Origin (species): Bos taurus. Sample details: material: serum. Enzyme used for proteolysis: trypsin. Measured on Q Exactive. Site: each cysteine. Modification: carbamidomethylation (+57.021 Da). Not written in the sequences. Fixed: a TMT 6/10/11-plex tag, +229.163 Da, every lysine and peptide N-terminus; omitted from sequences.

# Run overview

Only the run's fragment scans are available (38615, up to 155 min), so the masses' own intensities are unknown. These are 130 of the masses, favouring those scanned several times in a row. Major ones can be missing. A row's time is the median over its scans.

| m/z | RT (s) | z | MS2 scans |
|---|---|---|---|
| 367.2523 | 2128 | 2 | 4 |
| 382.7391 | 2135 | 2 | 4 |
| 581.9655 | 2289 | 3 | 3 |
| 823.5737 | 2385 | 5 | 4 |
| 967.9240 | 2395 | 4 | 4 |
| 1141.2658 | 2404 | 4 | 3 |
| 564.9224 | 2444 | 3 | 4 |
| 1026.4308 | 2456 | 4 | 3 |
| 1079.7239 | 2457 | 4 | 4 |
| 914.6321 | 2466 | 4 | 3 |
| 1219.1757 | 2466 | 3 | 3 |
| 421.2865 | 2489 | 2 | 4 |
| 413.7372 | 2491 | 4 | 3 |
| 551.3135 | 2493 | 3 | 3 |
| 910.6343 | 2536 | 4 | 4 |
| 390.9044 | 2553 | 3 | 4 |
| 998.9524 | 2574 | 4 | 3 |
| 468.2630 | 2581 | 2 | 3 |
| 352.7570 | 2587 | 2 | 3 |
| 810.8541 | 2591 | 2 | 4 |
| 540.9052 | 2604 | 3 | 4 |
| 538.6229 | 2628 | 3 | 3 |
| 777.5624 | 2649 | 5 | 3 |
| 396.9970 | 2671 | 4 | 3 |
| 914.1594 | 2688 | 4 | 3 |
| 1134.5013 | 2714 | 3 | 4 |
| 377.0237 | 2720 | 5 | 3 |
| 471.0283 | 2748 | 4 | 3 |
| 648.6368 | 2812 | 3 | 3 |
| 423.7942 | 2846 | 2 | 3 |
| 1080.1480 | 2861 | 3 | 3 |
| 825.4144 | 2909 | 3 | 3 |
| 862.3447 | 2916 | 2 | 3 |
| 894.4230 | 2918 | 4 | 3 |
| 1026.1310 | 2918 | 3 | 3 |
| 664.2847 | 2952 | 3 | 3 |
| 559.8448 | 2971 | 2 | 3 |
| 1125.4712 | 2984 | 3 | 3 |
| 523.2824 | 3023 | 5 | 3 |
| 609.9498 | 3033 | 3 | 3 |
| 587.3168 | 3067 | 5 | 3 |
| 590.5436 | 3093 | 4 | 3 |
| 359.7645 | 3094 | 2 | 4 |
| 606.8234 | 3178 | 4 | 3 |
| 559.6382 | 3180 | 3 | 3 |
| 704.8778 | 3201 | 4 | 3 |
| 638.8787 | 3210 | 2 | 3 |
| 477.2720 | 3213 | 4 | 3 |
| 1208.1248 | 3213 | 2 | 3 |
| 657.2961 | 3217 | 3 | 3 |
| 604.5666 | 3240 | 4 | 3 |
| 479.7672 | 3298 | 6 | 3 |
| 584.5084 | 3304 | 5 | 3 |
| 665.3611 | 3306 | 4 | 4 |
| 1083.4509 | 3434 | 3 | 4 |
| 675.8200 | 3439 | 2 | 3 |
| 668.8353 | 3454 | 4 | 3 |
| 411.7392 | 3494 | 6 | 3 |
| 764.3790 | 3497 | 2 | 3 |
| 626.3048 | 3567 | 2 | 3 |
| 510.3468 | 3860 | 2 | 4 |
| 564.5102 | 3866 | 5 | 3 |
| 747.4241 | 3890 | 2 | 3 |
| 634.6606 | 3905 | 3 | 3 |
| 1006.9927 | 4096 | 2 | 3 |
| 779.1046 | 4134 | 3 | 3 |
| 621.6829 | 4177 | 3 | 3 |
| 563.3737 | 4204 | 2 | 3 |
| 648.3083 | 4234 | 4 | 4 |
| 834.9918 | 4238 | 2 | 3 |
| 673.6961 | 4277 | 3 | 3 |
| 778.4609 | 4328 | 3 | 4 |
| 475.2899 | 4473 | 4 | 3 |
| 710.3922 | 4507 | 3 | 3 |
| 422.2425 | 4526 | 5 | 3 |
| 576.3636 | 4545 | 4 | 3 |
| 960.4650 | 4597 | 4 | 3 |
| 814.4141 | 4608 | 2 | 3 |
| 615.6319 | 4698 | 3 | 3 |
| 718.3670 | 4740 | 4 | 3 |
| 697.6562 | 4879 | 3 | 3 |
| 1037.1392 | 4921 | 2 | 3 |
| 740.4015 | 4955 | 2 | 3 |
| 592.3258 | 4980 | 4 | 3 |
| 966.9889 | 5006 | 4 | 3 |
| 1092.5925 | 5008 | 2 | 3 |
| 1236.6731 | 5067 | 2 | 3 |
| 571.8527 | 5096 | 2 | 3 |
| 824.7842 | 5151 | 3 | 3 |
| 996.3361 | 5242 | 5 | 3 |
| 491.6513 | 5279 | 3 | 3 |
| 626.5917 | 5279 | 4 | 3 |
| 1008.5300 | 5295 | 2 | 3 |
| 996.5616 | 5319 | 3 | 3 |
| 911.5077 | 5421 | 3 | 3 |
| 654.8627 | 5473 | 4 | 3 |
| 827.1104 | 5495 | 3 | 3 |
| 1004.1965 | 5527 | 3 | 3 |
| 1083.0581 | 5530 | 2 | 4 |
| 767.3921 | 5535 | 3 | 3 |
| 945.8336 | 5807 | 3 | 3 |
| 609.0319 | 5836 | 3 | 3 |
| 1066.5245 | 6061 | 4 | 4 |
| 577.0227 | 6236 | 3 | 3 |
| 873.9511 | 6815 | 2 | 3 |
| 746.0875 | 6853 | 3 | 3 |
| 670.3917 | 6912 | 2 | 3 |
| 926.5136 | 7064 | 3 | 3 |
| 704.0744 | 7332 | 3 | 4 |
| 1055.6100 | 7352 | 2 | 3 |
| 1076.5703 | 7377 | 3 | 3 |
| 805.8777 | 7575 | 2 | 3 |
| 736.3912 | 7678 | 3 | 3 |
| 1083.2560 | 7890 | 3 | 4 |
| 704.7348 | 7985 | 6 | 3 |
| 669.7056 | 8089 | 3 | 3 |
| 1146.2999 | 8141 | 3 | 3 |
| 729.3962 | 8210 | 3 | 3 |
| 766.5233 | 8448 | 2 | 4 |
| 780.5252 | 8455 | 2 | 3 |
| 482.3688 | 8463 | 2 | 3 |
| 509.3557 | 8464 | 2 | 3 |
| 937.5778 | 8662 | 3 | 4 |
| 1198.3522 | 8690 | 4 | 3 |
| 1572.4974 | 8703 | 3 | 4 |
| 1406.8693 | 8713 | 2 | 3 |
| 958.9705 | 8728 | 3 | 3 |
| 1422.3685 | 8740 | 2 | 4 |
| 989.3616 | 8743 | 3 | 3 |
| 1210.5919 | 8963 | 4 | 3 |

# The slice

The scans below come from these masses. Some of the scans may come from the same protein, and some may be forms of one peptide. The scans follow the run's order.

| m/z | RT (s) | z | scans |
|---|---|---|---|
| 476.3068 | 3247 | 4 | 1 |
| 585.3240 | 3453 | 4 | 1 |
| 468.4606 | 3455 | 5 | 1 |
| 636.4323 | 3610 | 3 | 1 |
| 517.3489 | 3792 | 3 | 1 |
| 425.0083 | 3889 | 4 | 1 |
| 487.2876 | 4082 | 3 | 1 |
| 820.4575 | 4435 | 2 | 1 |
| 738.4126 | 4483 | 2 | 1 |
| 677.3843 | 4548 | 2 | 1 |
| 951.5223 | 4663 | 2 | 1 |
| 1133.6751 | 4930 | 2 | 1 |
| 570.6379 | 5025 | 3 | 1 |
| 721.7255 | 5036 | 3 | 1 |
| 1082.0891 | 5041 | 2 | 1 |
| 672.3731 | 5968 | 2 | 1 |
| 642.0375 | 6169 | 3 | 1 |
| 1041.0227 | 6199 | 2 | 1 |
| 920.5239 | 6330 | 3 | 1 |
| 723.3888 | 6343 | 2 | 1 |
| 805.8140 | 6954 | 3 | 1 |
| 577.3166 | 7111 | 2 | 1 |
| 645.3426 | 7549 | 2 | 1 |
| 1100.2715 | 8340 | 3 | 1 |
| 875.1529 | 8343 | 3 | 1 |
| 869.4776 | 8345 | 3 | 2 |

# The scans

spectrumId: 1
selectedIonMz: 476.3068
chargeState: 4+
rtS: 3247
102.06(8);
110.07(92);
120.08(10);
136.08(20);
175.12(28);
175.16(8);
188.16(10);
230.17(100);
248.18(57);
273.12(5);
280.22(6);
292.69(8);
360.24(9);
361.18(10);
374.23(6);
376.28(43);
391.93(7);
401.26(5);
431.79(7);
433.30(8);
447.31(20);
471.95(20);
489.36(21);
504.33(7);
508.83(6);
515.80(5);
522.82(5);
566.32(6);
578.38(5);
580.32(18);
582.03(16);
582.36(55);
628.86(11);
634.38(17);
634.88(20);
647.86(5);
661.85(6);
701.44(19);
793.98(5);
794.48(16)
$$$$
Interpretation: KCPKPDLK
Conf.: high
Protein: Coagulation factor XIII B chain (F13B, Q2TBQ1)
Peak identities: 230.17 = whole tag; 376.28 = y1; 401.26 = b4^3; 471.95 = b6^3; 489.36 = y2; 578.38 = y6^2; 701.44 = y4

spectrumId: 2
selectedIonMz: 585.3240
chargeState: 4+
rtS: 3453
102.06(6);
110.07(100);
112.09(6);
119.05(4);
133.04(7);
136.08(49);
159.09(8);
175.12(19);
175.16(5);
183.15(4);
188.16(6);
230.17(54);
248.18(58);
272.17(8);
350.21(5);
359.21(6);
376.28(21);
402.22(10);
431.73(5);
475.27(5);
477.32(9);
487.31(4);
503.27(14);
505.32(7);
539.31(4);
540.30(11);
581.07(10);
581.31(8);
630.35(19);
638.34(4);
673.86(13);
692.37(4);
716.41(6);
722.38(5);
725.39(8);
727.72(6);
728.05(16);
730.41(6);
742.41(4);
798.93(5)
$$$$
Interpretation: EAVKEEDSIHWQRPR
Conf.: very high
Protein: Pregnancy zone protein (LOC506828, F1MJK3)
Peak identities: 102.06 = Imm-E; 110.07 = Imm-H; 112.09 = Imm-R-17; 159.09 = Imm-W; 175.12 = y1; 230.17 = whole tag; 272.17 = y2; 359.21 = b1; 431.73 = y6-17^2; 487.31 = internal KE; 539.31 = y4-17; 540.30 = y8^2; 581.07 = prec-17^4; 581.31 = prec-17^4+i; 630.35 = b7^2; 673.86 = b8^2; 725.39 = y5-17; 730.41 = b9^2; 742.41 = y5; 798.93 = b10^2

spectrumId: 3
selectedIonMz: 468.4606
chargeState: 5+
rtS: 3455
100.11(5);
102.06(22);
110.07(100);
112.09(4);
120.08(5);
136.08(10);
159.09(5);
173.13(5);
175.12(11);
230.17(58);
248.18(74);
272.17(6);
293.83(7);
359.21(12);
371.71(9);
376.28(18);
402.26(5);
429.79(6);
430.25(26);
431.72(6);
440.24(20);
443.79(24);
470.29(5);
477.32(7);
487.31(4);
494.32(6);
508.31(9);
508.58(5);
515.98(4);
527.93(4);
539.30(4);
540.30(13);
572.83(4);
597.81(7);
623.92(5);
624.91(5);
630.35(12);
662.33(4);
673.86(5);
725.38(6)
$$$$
Same neutral mass as scan 2, at another charge and at about the same time. The peaks in common include scan 2's b1, b7^2, b8^2, y1, y2 and y8^2.
Interpretation: EAVKEEDSIHWQRPR
Conf.: very high
Protein: Pregnancy zone protein (LOC506828, F1MJK3)
Peak identities: 102.06 = Imm-E; 110.07 = Imm-H; 112.09 = Imm-R-17; 159.09 = Imm-W; 175.12 = y1; 230.17 = whole tag; 272.17 = y2; 293.83 = y6^3; 359.21 = b1; 371.71 = y5^2; 402.26 = a2; 430.25 = b2; 431.72 = y6-17^2; 440.24 = y6^2; 443.79 = b4^2; 487.31 = internal KE; 508.31 = b5^2; 539.30 = y4-17; 540.30 = y8^2; 572.83 = b6^2; 597.81 = y9^2; 630.35 = b7^2; 662.33 = y10^2; 673.86 = b8^2; 725.38 = y5-17

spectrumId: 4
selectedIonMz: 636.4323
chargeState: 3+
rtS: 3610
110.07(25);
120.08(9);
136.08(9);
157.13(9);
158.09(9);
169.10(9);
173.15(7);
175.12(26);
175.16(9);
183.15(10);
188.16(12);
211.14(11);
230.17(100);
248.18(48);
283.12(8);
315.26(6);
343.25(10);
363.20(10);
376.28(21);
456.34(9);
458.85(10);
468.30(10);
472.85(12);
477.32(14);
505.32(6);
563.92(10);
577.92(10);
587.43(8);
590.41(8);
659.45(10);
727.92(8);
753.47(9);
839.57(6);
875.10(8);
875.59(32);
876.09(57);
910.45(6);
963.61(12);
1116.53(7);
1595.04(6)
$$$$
Interpretation: KKPIYITK
Conf.: very high
Protein: Pregnancy zone protein (LOC506828, F1MJK3)
Peak identities: 136.08 = Imm-Y; 230.17 = whole tag; 376.28 = y1; 472.85 = b2^2; 477.32 = y2; 577.92 = b4^2; 587.43 = b1; 590.41 = y3; 659.45 = b5^2; 753.47 = y4; 963.61 = y6

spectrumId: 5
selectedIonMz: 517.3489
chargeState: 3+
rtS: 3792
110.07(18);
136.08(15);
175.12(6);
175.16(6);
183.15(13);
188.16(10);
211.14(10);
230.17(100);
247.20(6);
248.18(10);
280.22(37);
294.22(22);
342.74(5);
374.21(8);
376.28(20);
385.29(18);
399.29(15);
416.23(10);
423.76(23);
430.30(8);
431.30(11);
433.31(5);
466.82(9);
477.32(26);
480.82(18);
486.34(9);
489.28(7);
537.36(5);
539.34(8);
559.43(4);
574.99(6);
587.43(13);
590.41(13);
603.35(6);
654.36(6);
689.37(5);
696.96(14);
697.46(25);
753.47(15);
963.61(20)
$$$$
Against scan 4, this peptide measures about 357.25 Da lighter. The peaks in common include that scan's b1, y1, y2, y3, y4 and y6. Moved by the same mass, divided by the ion's charge: that scan's b2^2 to 294.22 (b1^2 here), b4^2 to 399.29 (b3^2 here), b5^2 to 480.82 (b4^2 here).
Interpretation: KPIYITK
Conf.: very high
Protein: Pregnancy zone protein (LOC506828, F1MJK3)
Peak identities: 136.08 = Imm-Y; 230.17 = whole tag; 294.22 = b1^2; 342.74 = b2^2; 374.21 = internal PIY; 376.28 = y1; 399.29 = b3^2; 477.32 = y2; 480.82 = b4^2; 537.36 = b5^2; 559.43 = a1; 587.43 = b1; 590.41 = y3; 753.47 = y4; 963.61 = y6

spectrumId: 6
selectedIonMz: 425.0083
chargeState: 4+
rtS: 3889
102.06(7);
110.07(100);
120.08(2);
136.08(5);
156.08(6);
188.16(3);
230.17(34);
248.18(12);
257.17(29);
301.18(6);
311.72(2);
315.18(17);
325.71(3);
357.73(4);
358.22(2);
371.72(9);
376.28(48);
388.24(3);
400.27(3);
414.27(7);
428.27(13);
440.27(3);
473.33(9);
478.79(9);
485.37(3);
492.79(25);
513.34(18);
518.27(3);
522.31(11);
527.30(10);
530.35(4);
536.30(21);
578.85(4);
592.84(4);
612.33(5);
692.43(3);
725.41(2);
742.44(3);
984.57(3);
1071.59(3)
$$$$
Interpretation: RNELLESLHK
Conf.: very high
Protein: Pregnancy zone protein (LOC506828, F1MJK3)
Peak identities: 102.06 = Imm-E; 110.07 = Imm-H; 230.17 = whole tag; 257.17 = y2^2; 315.18 = b3^2; 371.72 = b4^2; 376.28 = y1; 428.27 = b5^2; 492.79 = b6^2; 513.34 = y2; 527.30 = b7-18^2; 536.30 = b7^2; 592.84 = b8^2; 612.33 = b3-17; 725.41 = b4-17; 742.44 = b4; 984.57 = b6; 1071.59 = b7

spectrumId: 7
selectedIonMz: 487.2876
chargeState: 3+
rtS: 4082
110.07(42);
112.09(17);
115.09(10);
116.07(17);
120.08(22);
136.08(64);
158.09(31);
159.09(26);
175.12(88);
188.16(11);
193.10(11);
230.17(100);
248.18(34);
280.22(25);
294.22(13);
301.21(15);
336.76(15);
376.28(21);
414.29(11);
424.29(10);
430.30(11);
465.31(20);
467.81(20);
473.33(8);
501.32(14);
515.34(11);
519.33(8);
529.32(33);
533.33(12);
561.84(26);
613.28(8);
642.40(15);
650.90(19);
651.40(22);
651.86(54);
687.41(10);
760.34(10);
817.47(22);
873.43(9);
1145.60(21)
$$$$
Interpretation: KIFSMGYR
Conf.: very high
Protein: Pregnancy zone protein (LOC506828, F1MJK3)
Peak identities: 112.09 = Imm-R-17; 120.08 = Imm-F; 136.08 = Imm-Y; 158.09 = y1-17; 175.12 = y1; 230.17 = whole tag; 294.22 = b1^2; 424.29 = b3^2; 467.81 = b4^2; 533.33 = b5^2; 561.84 = b6^2; 613.28 = y5; 760.34 = y6; 873.43 = y7

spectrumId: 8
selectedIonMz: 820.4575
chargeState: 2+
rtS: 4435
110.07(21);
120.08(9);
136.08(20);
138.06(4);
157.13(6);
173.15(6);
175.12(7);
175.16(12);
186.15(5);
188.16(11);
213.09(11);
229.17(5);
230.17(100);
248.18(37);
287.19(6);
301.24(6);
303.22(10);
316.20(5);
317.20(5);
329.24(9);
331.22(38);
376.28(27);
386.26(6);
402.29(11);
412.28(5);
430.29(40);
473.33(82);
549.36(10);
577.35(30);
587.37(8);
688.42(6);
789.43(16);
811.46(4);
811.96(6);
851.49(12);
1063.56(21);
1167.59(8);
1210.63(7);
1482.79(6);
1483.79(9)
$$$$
Interpretation: TVFPDYTNPK
Conf.: very high
Protein: Maltase-glucoamylase (MGAM, A0ABI0NWJ5)
Peak identities: 120.08 = Imm-F; 136.08 = Imm-Y; 213.09 = internal PD; 230.17 = whole tag; 303.22 = a1; 331.22 = b1; 376.28 = y1; 402.29 = a2; 412.28 = b2-18; 430.29 = b2; 473.33 = y2; 549.36 = a3; 577.35 = b3; 587.37 = y3; 688.42 = y4; 789.43 = b5; 811.46 = prec-18^2; 811.96 = prec-18^2+i; 851.49 = y5; 1063.56 = y7; 1167.59 = b8; 1210.63 = y8

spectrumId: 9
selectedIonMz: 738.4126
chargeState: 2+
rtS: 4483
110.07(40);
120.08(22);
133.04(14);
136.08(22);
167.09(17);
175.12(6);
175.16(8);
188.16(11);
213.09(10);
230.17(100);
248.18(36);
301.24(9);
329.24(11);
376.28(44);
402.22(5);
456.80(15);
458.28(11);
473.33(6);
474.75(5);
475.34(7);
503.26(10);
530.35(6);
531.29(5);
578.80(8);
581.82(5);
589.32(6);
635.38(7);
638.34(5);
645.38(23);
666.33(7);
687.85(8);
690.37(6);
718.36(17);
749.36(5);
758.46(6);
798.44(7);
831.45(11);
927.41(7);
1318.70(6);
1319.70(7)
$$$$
Interpretation: VEMELPGDK
Conf.: very high
Protein: Maltase-glucoamylase (MGAM, A0ABI0NWJ5)
Peak identities: 230.17 = whole tag; 301.24 = a1; 329.24 = b1; 376.28 = y1; 458.28 = b2; 589.32 = b3; 645.38 = y4; 690.37 = a4; 718.36 = b4; 758.46 = y5; 831.45 = b5

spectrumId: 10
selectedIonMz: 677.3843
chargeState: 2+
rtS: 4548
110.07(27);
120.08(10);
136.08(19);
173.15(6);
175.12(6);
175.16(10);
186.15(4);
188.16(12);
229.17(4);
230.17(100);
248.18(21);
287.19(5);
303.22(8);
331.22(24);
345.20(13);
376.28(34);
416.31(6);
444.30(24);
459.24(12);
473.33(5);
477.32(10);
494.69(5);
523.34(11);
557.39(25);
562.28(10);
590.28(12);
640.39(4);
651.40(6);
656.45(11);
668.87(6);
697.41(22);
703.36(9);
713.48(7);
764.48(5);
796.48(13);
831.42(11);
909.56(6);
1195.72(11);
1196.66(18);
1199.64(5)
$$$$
Interpretation: DNMLQFK
Conf.: very high
Protein: Maltase-glucoamylase (MGAM, A0ABI0NWJ5)
Peak identities: 120.08 = Imm-F; 230.17 = whole tag; 345.20 = b1; 376.28 = y1; 459.24 = b2; 523.34 = y2; 562.28 = a3; 590.28 = b3; 651.40 = y3; 668.87 = prec-17^2; 703.36 = b4; 764.48 = y4; 831.42 = b5

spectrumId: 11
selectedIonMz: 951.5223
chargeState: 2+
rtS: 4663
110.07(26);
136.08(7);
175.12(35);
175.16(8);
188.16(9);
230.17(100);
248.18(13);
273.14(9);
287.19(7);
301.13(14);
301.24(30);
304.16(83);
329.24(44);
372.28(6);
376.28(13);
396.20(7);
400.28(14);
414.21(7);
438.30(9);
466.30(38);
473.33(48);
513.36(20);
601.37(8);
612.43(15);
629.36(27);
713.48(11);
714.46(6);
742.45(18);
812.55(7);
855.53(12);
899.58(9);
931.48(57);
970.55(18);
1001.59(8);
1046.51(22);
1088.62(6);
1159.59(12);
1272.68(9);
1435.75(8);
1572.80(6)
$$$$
Interpretation: VHYILN[Deamidated]GQILTDER at M+1
Conf.: high
Protein: Pregnancy zone protein (LOC506828, F1MJK3)
Peak identities: 110.07 = Imm-H; 136.08 = Imm-Y; 175.12 = y1; 230.17 = whole tag; 273.14 = internal HY-28; 301.13 = internal HY; 301.24 = a1; 304.16 = y2; 329.24 = b1; 438.30 = a2; 466.30 = b2; 601.37 = a3; 629.36 = b3; 742.45 = b4; 855.53 = b5; 931.48 = y8; 970.55 = b6; 1046.51 = y9; 1159.59 = y10; 1272.68 = y11; 1435.75 = y12; 1572.80 = y13

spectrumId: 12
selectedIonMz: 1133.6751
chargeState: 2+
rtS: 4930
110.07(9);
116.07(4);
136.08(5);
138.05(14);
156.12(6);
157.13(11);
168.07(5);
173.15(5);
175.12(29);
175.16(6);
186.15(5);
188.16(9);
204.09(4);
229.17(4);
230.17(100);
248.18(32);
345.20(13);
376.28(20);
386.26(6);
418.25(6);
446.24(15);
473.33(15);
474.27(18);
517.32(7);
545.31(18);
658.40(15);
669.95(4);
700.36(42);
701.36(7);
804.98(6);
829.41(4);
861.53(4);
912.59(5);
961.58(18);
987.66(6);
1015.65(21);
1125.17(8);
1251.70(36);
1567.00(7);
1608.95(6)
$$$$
Interpretation: DTVIKPLLVEPEGIER
Conf.: very high
Protein: Pregnancy zone protein (LOC506828, F1MJK3)
Peak identities: 175.12 = y1; 230.17 = whole tag; 345.20 = b1; 418.25 = a2; 446.24 = b2; 474.27 = y4; 517.32 = a3; 545.31 = b3; 658.40 = b4; 669.95 = b8^2; 700.36 = y6; 804.98 = y12^2; 829.41 = y7; 861.53 = y13^2; 961.58 = y15^2; 987.66 = a5; 1015.65 = b5; 1125.17 = prec-17^2; 1251.70 = y11; 1567.00 = b10; 1608.95 = y12

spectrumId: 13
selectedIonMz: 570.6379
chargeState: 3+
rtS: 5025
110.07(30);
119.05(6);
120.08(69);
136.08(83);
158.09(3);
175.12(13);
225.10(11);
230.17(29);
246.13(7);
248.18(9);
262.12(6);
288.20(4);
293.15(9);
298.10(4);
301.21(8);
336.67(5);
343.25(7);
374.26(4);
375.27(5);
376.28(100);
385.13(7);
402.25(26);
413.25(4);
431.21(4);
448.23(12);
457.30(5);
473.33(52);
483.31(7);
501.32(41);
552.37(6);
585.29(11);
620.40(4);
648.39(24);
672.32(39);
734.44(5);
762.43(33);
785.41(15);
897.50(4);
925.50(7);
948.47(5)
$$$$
Interpretation: ATVFNYLSHCIR
Conf.: very high
Protein: Pregnancy zone protein (LOC506828, F1MJK3)
Peak identities: 110.07 = Imm-H; 120.08 = Imm-F; 136.08 = Imm-Y; 158.09 = y1-17; 175.12 = y1; 225.10 = internal SH; 230.17 = whole tag; 262.12 = internal FN; 288.20 = y2; 293.15 = y4^2; 298.10 = internal HC; 301.21 = b1; 336.67 = y5^2; 374.26 = a2; 385.13 = internal SHC; 402.25 = b2; 431.21 = y3-17; 448.23 = y3; 473.33 = a3; 483.31 = b3-18; 501.32 = b3; 585.29 = y4; 620.40 = a4; 648.39 = b4; 672.32 = y5; 734.44 = a5; 762.43 = b5; 785.41 = y6; 897.50 = a6; 925.50 = b6; 948.47 = y7

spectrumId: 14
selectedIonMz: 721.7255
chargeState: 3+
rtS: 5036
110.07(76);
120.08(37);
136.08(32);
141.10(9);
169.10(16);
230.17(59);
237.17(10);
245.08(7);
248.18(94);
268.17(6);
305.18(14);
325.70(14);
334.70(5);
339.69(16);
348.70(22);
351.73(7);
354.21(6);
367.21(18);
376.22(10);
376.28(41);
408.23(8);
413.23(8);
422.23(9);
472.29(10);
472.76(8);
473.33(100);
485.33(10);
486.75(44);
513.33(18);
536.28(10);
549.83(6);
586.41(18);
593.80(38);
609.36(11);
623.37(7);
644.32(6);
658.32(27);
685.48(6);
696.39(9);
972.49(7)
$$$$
Interpretation: IEHSFEVDEYVLPK
Conf.: high
Protein: Pregnancy zone protein (LOC506828, F1MJK3)
Peak identities: 110.07 = Imm-H; 120.08 = Imm-F; 136.08 = Imm-Y; 230.17 = whole tag; 237.17 = y2^2; 245.08 = internal DE; 305.18 = b3^2; 339.69 = b4-18^2; 348.70 = b4^2; 376.28 = y1; 413.23 = b5-18^2; 422.23 = b5^2; 472.29 = b2; 473.33 = y2; 486.75 = b6^2; 536.28 = b7^2; 586.41 = y3; 593.80 = b8^2; 609.36 = b3; 658.32 = b9^2; 685.48 = y4; 696.39 = b4; 972.49 = b6

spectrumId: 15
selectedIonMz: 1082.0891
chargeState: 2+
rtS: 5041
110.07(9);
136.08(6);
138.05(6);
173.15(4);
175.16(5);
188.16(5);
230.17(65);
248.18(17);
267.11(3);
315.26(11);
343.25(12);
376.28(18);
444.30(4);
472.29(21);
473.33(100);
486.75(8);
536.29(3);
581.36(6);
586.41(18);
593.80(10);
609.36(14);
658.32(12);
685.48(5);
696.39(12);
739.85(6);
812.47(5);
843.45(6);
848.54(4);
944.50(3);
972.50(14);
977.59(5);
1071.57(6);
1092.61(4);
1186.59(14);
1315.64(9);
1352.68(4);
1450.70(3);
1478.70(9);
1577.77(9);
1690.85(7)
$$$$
The same neutral mass as scan 14, in a different charge state and at about the same time. Shared peaks include that scan's b6, b7^2, b8^2, b9^2, y1, y2, y3 and y4.
Interpretation: IEHSFEVDEYVLPK
Conf.: very high
Protein: Pregnancy zone protein (LOC506828, F1MJK3)
Peak identities: 110.07 = Imm-H; 136.08 = Imm-Y; 230.17 = whole tag; 267.11 = internal EH; 315.26 = a1; 343.25 = b1; 376.28 = y1; 444.30 = a2; 472.29 = b2; 473.33 = y2; 536.29 = b7^2; 581.36 = a3; 586.41 = y3; 593.80 = b8^2; 609.36 = b3; 658.32 = b9^2; 685.48 = y4; 696.39 = b4; 739.85 = b10^2; 843.45 = b5; 848.54 = y5; 944.50 = a6; 972.50 = b6; 977.59 = y6; 1071.57 = b7; 1092.61 = y7; 1186.59 = b8; 1315.64 = b9; 1450.70 = a10; 1478.70 = b10; 1577.77 = b11; 1690.85 = b12

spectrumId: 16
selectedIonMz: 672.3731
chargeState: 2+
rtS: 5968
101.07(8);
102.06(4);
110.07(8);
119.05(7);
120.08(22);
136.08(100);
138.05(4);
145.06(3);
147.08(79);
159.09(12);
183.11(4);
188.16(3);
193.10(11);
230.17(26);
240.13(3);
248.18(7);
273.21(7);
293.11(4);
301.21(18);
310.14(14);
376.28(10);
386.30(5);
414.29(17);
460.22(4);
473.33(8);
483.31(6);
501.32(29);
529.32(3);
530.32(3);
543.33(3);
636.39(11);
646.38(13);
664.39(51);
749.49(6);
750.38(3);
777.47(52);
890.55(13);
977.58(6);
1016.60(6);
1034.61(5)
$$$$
Interpretation: AISYLISGYQ
Conf.: very high
Protein: Pregnancy zone protein (LOC506828, F1MJK3)
Peak identities: 101.07 = Imm-Q; 136.08 = Imm-Y; 145.06 = internal SG; 147.08 = y1; 230.17 = whole tag; 273.21 = a1; 293.11 = y2-17; 301.21 = b1; 310.14 = y2; 386.30 = a2; 414.29 = b2; 473.33 = a3; 483.31 = b3-18; 501.32 = b3; 636.39 = a4; 646.38 = b4-18; 664.39 = b4; 777.47 = b5; 890.55 = b6; 977.58 = b7; 1016.60 = b8-18; 1034.61 = b8

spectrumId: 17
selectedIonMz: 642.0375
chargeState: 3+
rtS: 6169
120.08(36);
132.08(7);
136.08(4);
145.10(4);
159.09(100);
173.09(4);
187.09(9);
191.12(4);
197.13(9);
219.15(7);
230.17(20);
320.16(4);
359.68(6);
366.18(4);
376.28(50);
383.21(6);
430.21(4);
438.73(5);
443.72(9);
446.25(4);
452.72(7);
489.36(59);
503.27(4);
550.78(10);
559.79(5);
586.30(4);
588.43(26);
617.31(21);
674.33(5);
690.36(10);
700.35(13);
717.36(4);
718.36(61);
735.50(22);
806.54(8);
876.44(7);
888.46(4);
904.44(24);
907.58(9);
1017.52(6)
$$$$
Interpretation: SQ[Deamidated]GNTWLTAFVLK
Conf.: high
Protein: Pregnancy zone protein (LOC506828, F1MJK3)
Peak identities: 120.08 = Imm-F; 145.10 = internal TA-28; 159.09 = Imm-W; 173.09 = internal TA; 230.17 = whole tag; 320.16 = internal TAF; 376.28 = y1; 446.25 = b2; 489.36 = y2; 503.27 = b3; 588.43 = y3; 617.31 = b4; 690.36 = a5; 700.35 = b5-18; 718.36 = b5; 735.50 = y4; 806.54 = y5; 876.44 = a6; 904.44 = b6; 907.58 = y6; 1017.52 = b7

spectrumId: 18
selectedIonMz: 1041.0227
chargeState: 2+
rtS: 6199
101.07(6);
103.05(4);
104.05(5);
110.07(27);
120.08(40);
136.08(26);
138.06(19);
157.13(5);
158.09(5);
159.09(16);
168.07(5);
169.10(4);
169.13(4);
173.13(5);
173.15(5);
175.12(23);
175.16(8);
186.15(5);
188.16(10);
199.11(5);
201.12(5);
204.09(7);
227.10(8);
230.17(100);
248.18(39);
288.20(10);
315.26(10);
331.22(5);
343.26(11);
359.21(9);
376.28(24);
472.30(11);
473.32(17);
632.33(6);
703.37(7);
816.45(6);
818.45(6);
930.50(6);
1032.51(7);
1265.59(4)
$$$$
Interpretation: IECALNFAMQGAEEIR
Conf.: very high
Protein: Coagulation factor XIII B chain (F13B, Q2TBQ1)
Peak identities: 101.07 = Imm-Q; 104.05 = Imm-M; 120.08 = Imm-F; 158.09 = y1-17; 175.12 = y1; 230.17 = whole tag; 288.20 = y2; 315.26 = a1; 343.26 = b1; 472.30 = b2; 632.33 = b3; 703.37 = b4; 816.45 = b5; 930.50 = b6; 1032.51 = prec-17^2; 1265.59 = y11

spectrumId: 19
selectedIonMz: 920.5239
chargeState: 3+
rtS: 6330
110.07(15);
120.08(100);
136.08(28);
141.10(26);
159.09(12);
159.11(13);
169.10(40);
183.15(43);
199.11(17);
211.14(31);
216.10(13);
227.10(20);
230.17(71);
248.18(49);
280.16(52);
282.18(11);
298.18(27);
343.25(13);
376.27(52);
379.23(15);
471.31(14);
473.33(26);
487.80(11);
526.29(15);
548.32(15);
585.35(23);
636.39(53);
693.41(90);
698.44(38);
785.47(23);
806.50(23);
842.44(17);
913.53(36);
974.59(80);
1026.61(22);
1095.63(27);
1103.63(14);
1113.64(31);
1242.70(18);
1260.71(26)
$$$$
Interpretation: LQGGLSQLSFPLSVEPALGPYK
Conf.: high
Protein: Pregnancy zone protein (LOC506828, F1MJK3)
Peak identities: 120.08 = Imm-F; 136.08 = Imm-Y; 141.10 = internal PA-28; 169.10 = internal PA; 183.15 = internal PL-28; 199.11 = internal EP-28; 211.14 = internal PL; 216.10 = internal SQ; 227.10 = internal EP; 230.17 = whole tag; 280.16 = internal PLS-18; 282.18 = internal PAL; 298.18 = internal PLS; 343.25 = b1; 376.27 = y1; 471.31 = b2; 487.80 = y7^2; 526.29 = internal PLSVE; 585.35 = b4; 636.39 = y3; 693.41 = y4; 698.44 = b5; 785.47 = b6; 806.50 = y5; 913.53 = b7; 974.59 = y7; 1026.61 = b8; 1095.63 = b9-18; 1103.63 = y8; 1113.64 = b9; 1242.70 = b10-18; 1260.71 = b10

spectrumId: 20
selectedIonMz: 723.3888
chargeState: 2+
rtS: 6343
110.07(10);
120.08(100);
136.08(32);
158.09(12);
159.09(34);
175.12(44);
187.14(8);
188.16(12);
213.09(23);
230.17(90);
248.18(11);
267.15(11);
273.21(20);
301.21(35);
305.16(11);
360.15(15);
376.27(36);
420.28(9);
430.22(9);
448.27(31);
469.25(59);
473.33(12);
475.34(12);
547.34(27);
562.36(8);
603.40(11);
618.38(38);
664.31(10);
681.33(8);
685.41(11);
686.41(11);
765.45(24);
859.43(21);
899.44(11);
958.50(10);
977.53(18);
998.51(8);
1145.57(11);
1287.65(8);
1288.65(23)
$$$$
Interpretation: AFVAFPDFFR
Conf.: high
Protein: Maltase-glucoamylase (MGAM, A0ABI0NWJ5)
Peak identities: 120.08 = Imm-F; 158.09 = y1-17; 175.12 = y1; 213.09 = internal PD; 230.17 = whole tag; 273.21 = a1; 301.21 = b1; 305.16 = y2-17; 360.15 = internal FPD; 420.28 = a2; 448.27 = b2; 469.25 = y3; 547.34 = b3; 618.38 = b4; 664.31 = y5-17; 681.33 = y5; 765.45 = b5; 899.44 = y7; 977.53 = b7; 998.51 = y8; 1145.57 = y9

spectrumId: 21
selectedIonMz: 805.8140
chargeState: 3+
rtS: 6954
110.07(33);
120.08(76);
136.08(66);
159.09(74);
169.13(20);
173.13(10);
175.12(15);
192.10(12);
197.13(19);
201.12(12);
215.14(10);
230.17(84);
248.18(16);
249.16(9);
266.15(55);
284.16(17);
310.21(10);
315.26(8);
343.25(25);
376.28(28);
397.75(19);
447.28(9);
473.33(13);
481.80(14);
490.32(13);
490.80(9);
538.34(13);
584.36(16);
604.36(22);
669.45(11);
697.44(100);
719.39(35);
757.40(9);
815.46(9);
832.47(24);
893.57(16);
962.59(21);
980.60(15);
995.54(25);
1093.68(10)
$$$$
Interpretation: LPSGLPVSLLTLYLDNNK
Conf.: very high
Protein: Lumican (LUM, Q05443)
Peak identities: 136.08 = Imm-Y; 169.13 = internal PV-28; 173.13 = internal SL-28; 197.13 = internal PV; 201.12 = internal SL; 215.14 = internal LT; 230.17 = whole tag; 266.15 = internal PVS-18; 284.16 = internal PVS; 310.21 = internal LPV; 315.26 = a1; 343.25 = b1; 376.28 = y1; 490.32 = y2; 584.36 = b4; 604.36 = y3; 669.45 = a5; 697.44 = b5; 719.39 = y4; 832.47 = y5; 893.57 = b7; 962.59 = b8-18; 980.60 = b8; 995.54 = y6; 1093.68 = b9

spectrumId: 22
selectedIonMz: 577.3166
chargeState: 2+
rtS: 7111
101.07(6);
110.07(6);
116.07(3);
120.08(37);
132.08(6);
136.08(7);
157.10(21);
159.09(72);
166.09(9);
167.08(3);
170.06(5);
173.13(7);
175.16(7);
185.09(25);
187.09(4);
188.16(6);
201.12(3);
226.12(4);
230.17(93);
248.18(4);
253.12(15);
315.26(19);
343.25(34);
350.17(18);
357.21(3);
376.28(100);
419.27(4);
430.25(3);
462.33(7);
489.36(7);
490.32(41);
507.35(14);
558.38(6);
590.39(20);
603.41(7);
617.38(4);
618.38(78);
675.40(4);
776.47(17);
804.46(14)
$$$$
Interpretation: IFQWPSF
Conf.: very high
Protein: Pregnancy zone protein (LOC506828, F1MJK3)
Peak identities: 101.07 = Imm-Q; 120.08 = Imm-F; 157.10 = internal PS-28; 159.09 = Imm-W; 166.09 = y1; 167.08 = internal PS-18; 185.09 = internal PS; 230.17 = whole tag; 253.12 = y2; 315.26 = a1; 343.25 = b1; 350.17 = y3; 462.33 = a2; 490.32 = b2; 590.39 = a3; 618.38 = b3; 776.47 = a4; 804.46 = b4

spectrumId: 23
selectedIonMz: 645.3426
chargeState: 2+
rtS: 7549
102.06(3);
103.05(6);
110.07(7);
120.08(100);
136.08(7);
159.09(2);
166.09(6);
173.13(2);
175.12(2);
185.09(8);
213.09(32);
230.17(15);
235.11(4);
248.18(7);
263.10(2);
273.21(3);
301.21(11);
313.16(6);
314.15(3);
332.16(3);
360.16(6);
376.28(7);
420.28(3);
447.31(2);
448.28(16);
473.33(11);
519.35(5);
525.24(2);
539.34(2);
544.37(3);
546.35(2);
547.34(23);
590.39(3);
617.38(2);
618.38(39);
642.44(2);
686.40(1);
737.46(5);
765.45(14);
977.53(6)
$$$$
Against scan 20, this peptide measures about 156.09 Da lighter. The peaks in common include scan 20's b1, b2, b3, b4, b5 and b7. Shifted by that mass: scan 20's y3 to 313.16 (y2 here), y5 to 525.24 (y4 here).
Interpretation: AFVAFPDFF
Conf.: very high
Protein: Maltase-glucoamylase (MGAM, A0ABI0NWJ5)
Peak identities: 120.08 = Imm-F; 166.09 = y1; 185.09 = internal PD-28; 213.09 = internal PD; 230.17 = whole tag; 235.11 = internal DF-28; 263.10 = internal DF; 273.21 = a1; 301.21 = b1; 313.16 = y2; 360.16 = internal FPD; 420.28 = a2; 448.28 = b2; 519.35 = a3; 525.24 = y4; 547.34 = b3; 590.39 = a4; 618.38 = b4; 737.46 = a5; 765.45 = b5; 977.53 = b7

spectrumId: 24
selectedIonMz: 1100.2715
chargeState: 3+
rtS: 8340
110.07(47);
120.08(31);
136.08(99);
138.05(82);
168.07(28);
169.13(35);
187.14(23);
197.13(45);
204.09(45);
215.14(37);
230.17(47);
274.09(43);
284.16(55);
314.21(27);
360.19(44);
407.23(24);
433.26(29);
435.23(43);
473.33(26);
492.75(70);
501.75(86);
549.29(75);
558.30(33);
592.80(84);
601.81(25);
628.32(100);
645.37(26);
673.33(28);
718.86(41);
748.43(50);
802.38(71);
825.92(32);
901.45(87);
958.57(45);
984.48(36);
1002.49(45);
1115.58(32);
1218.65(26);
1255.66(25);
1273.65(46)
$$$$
Interpretation: GGVDDEVTLSAYITIALLEMPLLVTHSIV
Conf.: high
Protein: Pregnancy zone protein (LOC506828, F1MJK3)
Peak identities: 110.07 = Imm-H; 136.08 = Imm-Y; 230.17 = whole tag; 314.21 = internal VTL; 673.33 = b5; 802.38 = b6; 901.45 = b7; 984.48 = b8-18; 1002.49 = b8; 1115.58 = b9; 1273.65 = b11

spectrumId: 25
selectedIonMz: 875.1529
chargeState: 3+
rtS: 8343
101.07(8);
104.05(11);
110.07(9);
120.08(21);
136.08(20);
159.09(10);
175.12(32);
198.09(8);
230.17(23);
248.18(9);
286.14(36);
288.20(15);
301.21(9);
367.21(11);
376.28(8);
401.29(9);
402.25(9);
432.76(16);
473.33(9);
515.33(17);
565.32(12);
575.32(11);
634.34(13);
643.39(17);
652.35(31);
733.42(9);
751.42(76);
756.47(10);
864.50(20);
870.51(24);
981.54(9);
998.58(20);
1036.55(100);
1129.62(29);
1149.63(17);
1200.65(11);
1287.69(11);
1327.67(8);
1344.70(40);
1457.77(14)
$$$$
Interpretation: ATYSVLGDILGSAM[Oxidation]QNLQNLLR at M+1
Conf.: high
Protein: Pregnancy zone protein (LOC506828, F1MJK3)
Peak identities: 101.07 = Imm-Q; 104.05 = Imm-M; 136.08 = Imm-Y; 175.12 = y1; 230.17 = whole tag; 286.14 = internal LGD; 288.20 = y2; 301.21 = b1; 401.29 = y3; 402.25 = b2; 515.33 = y4; 565.32 = b3; 634.34 = b4-18; 643.39 = y5; 652.35 = b4; 733.42 = b5-18; 751.42 = b5; 756.47 = y6; 864.50 = b6; 870.51 = y7; 981.54 = y8-17; 998.58 = y8; 1036.55 = b8; 1149.63 = b9

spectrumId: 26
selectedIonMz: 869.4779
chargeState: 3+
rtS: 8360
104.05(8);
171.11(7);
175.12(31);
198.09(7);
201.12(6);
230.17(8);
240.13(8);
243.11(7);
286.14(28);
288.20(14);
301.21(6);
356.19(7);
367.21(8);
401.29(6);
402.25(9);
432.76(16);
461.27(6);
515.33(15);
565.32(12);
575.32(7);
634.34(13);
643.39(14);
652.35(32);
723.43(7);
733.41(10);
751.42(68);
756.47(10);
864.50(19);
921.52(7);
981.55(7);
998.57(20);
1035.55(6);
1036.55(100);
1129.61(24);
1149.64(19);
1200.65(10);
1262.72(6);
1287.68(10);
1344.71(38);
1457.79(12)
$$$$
Interpretation: ATYSVLGDILGSAMQNLQNLLR
Conf.: very high
Protein: Pregnancy zone protein (LOC506828, F1MJK3)
Peak identities: 104.05 = Imm-M; 171.11 = internal LG; 175.12 = y1; 230.17 = whole tag; 243.11 = internal QN; 286.14 = internal LGD; 288.20 = y2; 301.21 = b1; 356.19 = internal QNL; 401.29 = y3; 402.25 = b2; 515.33 = y4; 565.32 = b3; 634.34 = b4-18; 643.39 = y5; 652.35 = b4; 723.43 = a5; 733.41 = b5-18; 751.42 = b5; 756.47 = y6; 864.50 = b6; 921.52 = b7; 981.55 = y8-17; 998.57 = y8; 1036.55 = b8; 1129.61 = y9; 1149.64 = b9; 1200.65 = y10; 1262.72 = b10; 1287.68 = y11; 1344.71 = y12; 1457.79 = y13

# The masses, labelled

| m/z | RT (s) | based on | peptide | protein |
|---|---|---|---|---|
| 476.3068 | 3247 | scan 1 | KCPKPDLK | F13B |
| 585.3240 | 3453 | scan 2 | EAVKEEDSIHWQRPR | Pregnancy zone protein (F1MJK3) |
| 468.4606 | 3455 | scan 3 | EAVKEEDSIHWQRPR | Pregnancy zone protein (F1MJK3) |
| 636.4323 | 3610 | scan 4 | KKPIYITK | Pregnancy zone protein (F1MJK3) |
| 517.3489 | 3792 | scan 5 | KPIYITK | Pregnancy zone protein (F1MJK3) |
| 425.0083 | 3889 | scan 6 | RNELLESLHK | Pregnancy zone protein (F1MJK3) |
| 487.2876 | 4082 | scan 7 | KIFSMGYR | Pregnancy zone protein (F1MJK3) |
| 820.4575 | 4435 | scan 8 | TVFPDYTNPK | MGAM |
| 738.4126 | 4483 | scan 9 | VEMELPGDK | MGAM |
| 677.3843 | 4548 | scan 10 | DNMLQFK | MGAM |
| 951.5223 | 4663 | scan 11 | VHYILN[Deamidated]GQILTDER at M+1 | Pregnancy zone protein (F1MJK3) |
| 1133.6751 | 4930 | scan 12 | DTVIKPLLVEPEGIER | Pregnancy zone protein (F1MJK3) |
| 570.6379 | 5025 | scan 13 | ATVFNYLSHCIR | Pregnancy zone protein (F1MJK3) |
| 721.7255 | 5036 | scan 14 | IEHSFEVDEYVLPK | Pregnancy zone protein (F1MJK3) |
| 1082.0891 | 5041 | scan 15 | IEHSFEVDEYVLPK | Pregnancy zone protein (F1MJK3) |
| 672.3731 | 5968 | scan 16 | AISYLISGYQ | Pregnancy zone protein (F1MJK3) |
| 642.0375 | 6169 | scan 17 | SQ[Deamidated]GNTWLTAFVLK | Pregnancy zone protein (F1MJK3) |
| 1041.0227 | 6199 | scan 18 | IECALNFAMQGAEEIR | F13B |
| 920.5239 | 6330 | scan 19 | LQGGLSQLSFPLSVEPALGPYK | Pregnancy zone protein (F1MJK3) |
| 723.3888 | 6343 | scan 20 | AFVAFPDFFR | MGAM |
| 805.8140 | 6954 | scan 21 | LPSGLPVSLLTLYLDNNK | LUM |
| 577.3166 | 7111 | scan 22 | IFQWPSF | Pregnancy zone protein (F1MJK3) |
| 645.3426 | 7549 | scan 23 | AFVAFPDFF | MGAM |
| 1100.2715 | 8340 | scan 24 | GGVDDEVTLSAYITIALLEMPLLVTHSIV | Pregnancy zone protein (F1MJK3) |
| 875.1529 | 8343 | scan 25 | ATYSVLGDILGSAM[Oxidation]QNLQNLLR at M+1 | Pregnancy zone protein (F1MJK3) |
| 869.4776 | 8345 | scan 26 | ATYSVLGDILGSAMQNLQNLLR | Pregnancy zone protein (F1MJK3) |

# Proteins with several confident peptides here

- Scans 1 and 18: 2 peptides of Coagulation factor XIII B chain (F13B, Q2TBQ1). These scans cover residues 90-97 and 300-315 of its 661 residues.
- Scans 2, 3, 4, 5, 6, 7, 11, 12, 13, 14, 15, 16, 17, 19, 22, 24, 25 and 26: 15 peptides of Pregnancy zone protein (LOC506828, F1MJK3). These scans cover residues 112-119, 170-176, 178-199, 210-223, 474-487, 622-629, 827-838, 912-927, 961-982, 1019-1028, 1050-1062, 1108-1136 and 1177-1201 of its 1491 residues.
- Scans 8, 9, 10, 20 and 23: 5 peptides of Maltase-glucoamylase (MGAM, A0ABI0NWJ5). These scans cover residues 468-477, 774-782, 1019-1025 and 1350-1359 of its 1850 residues.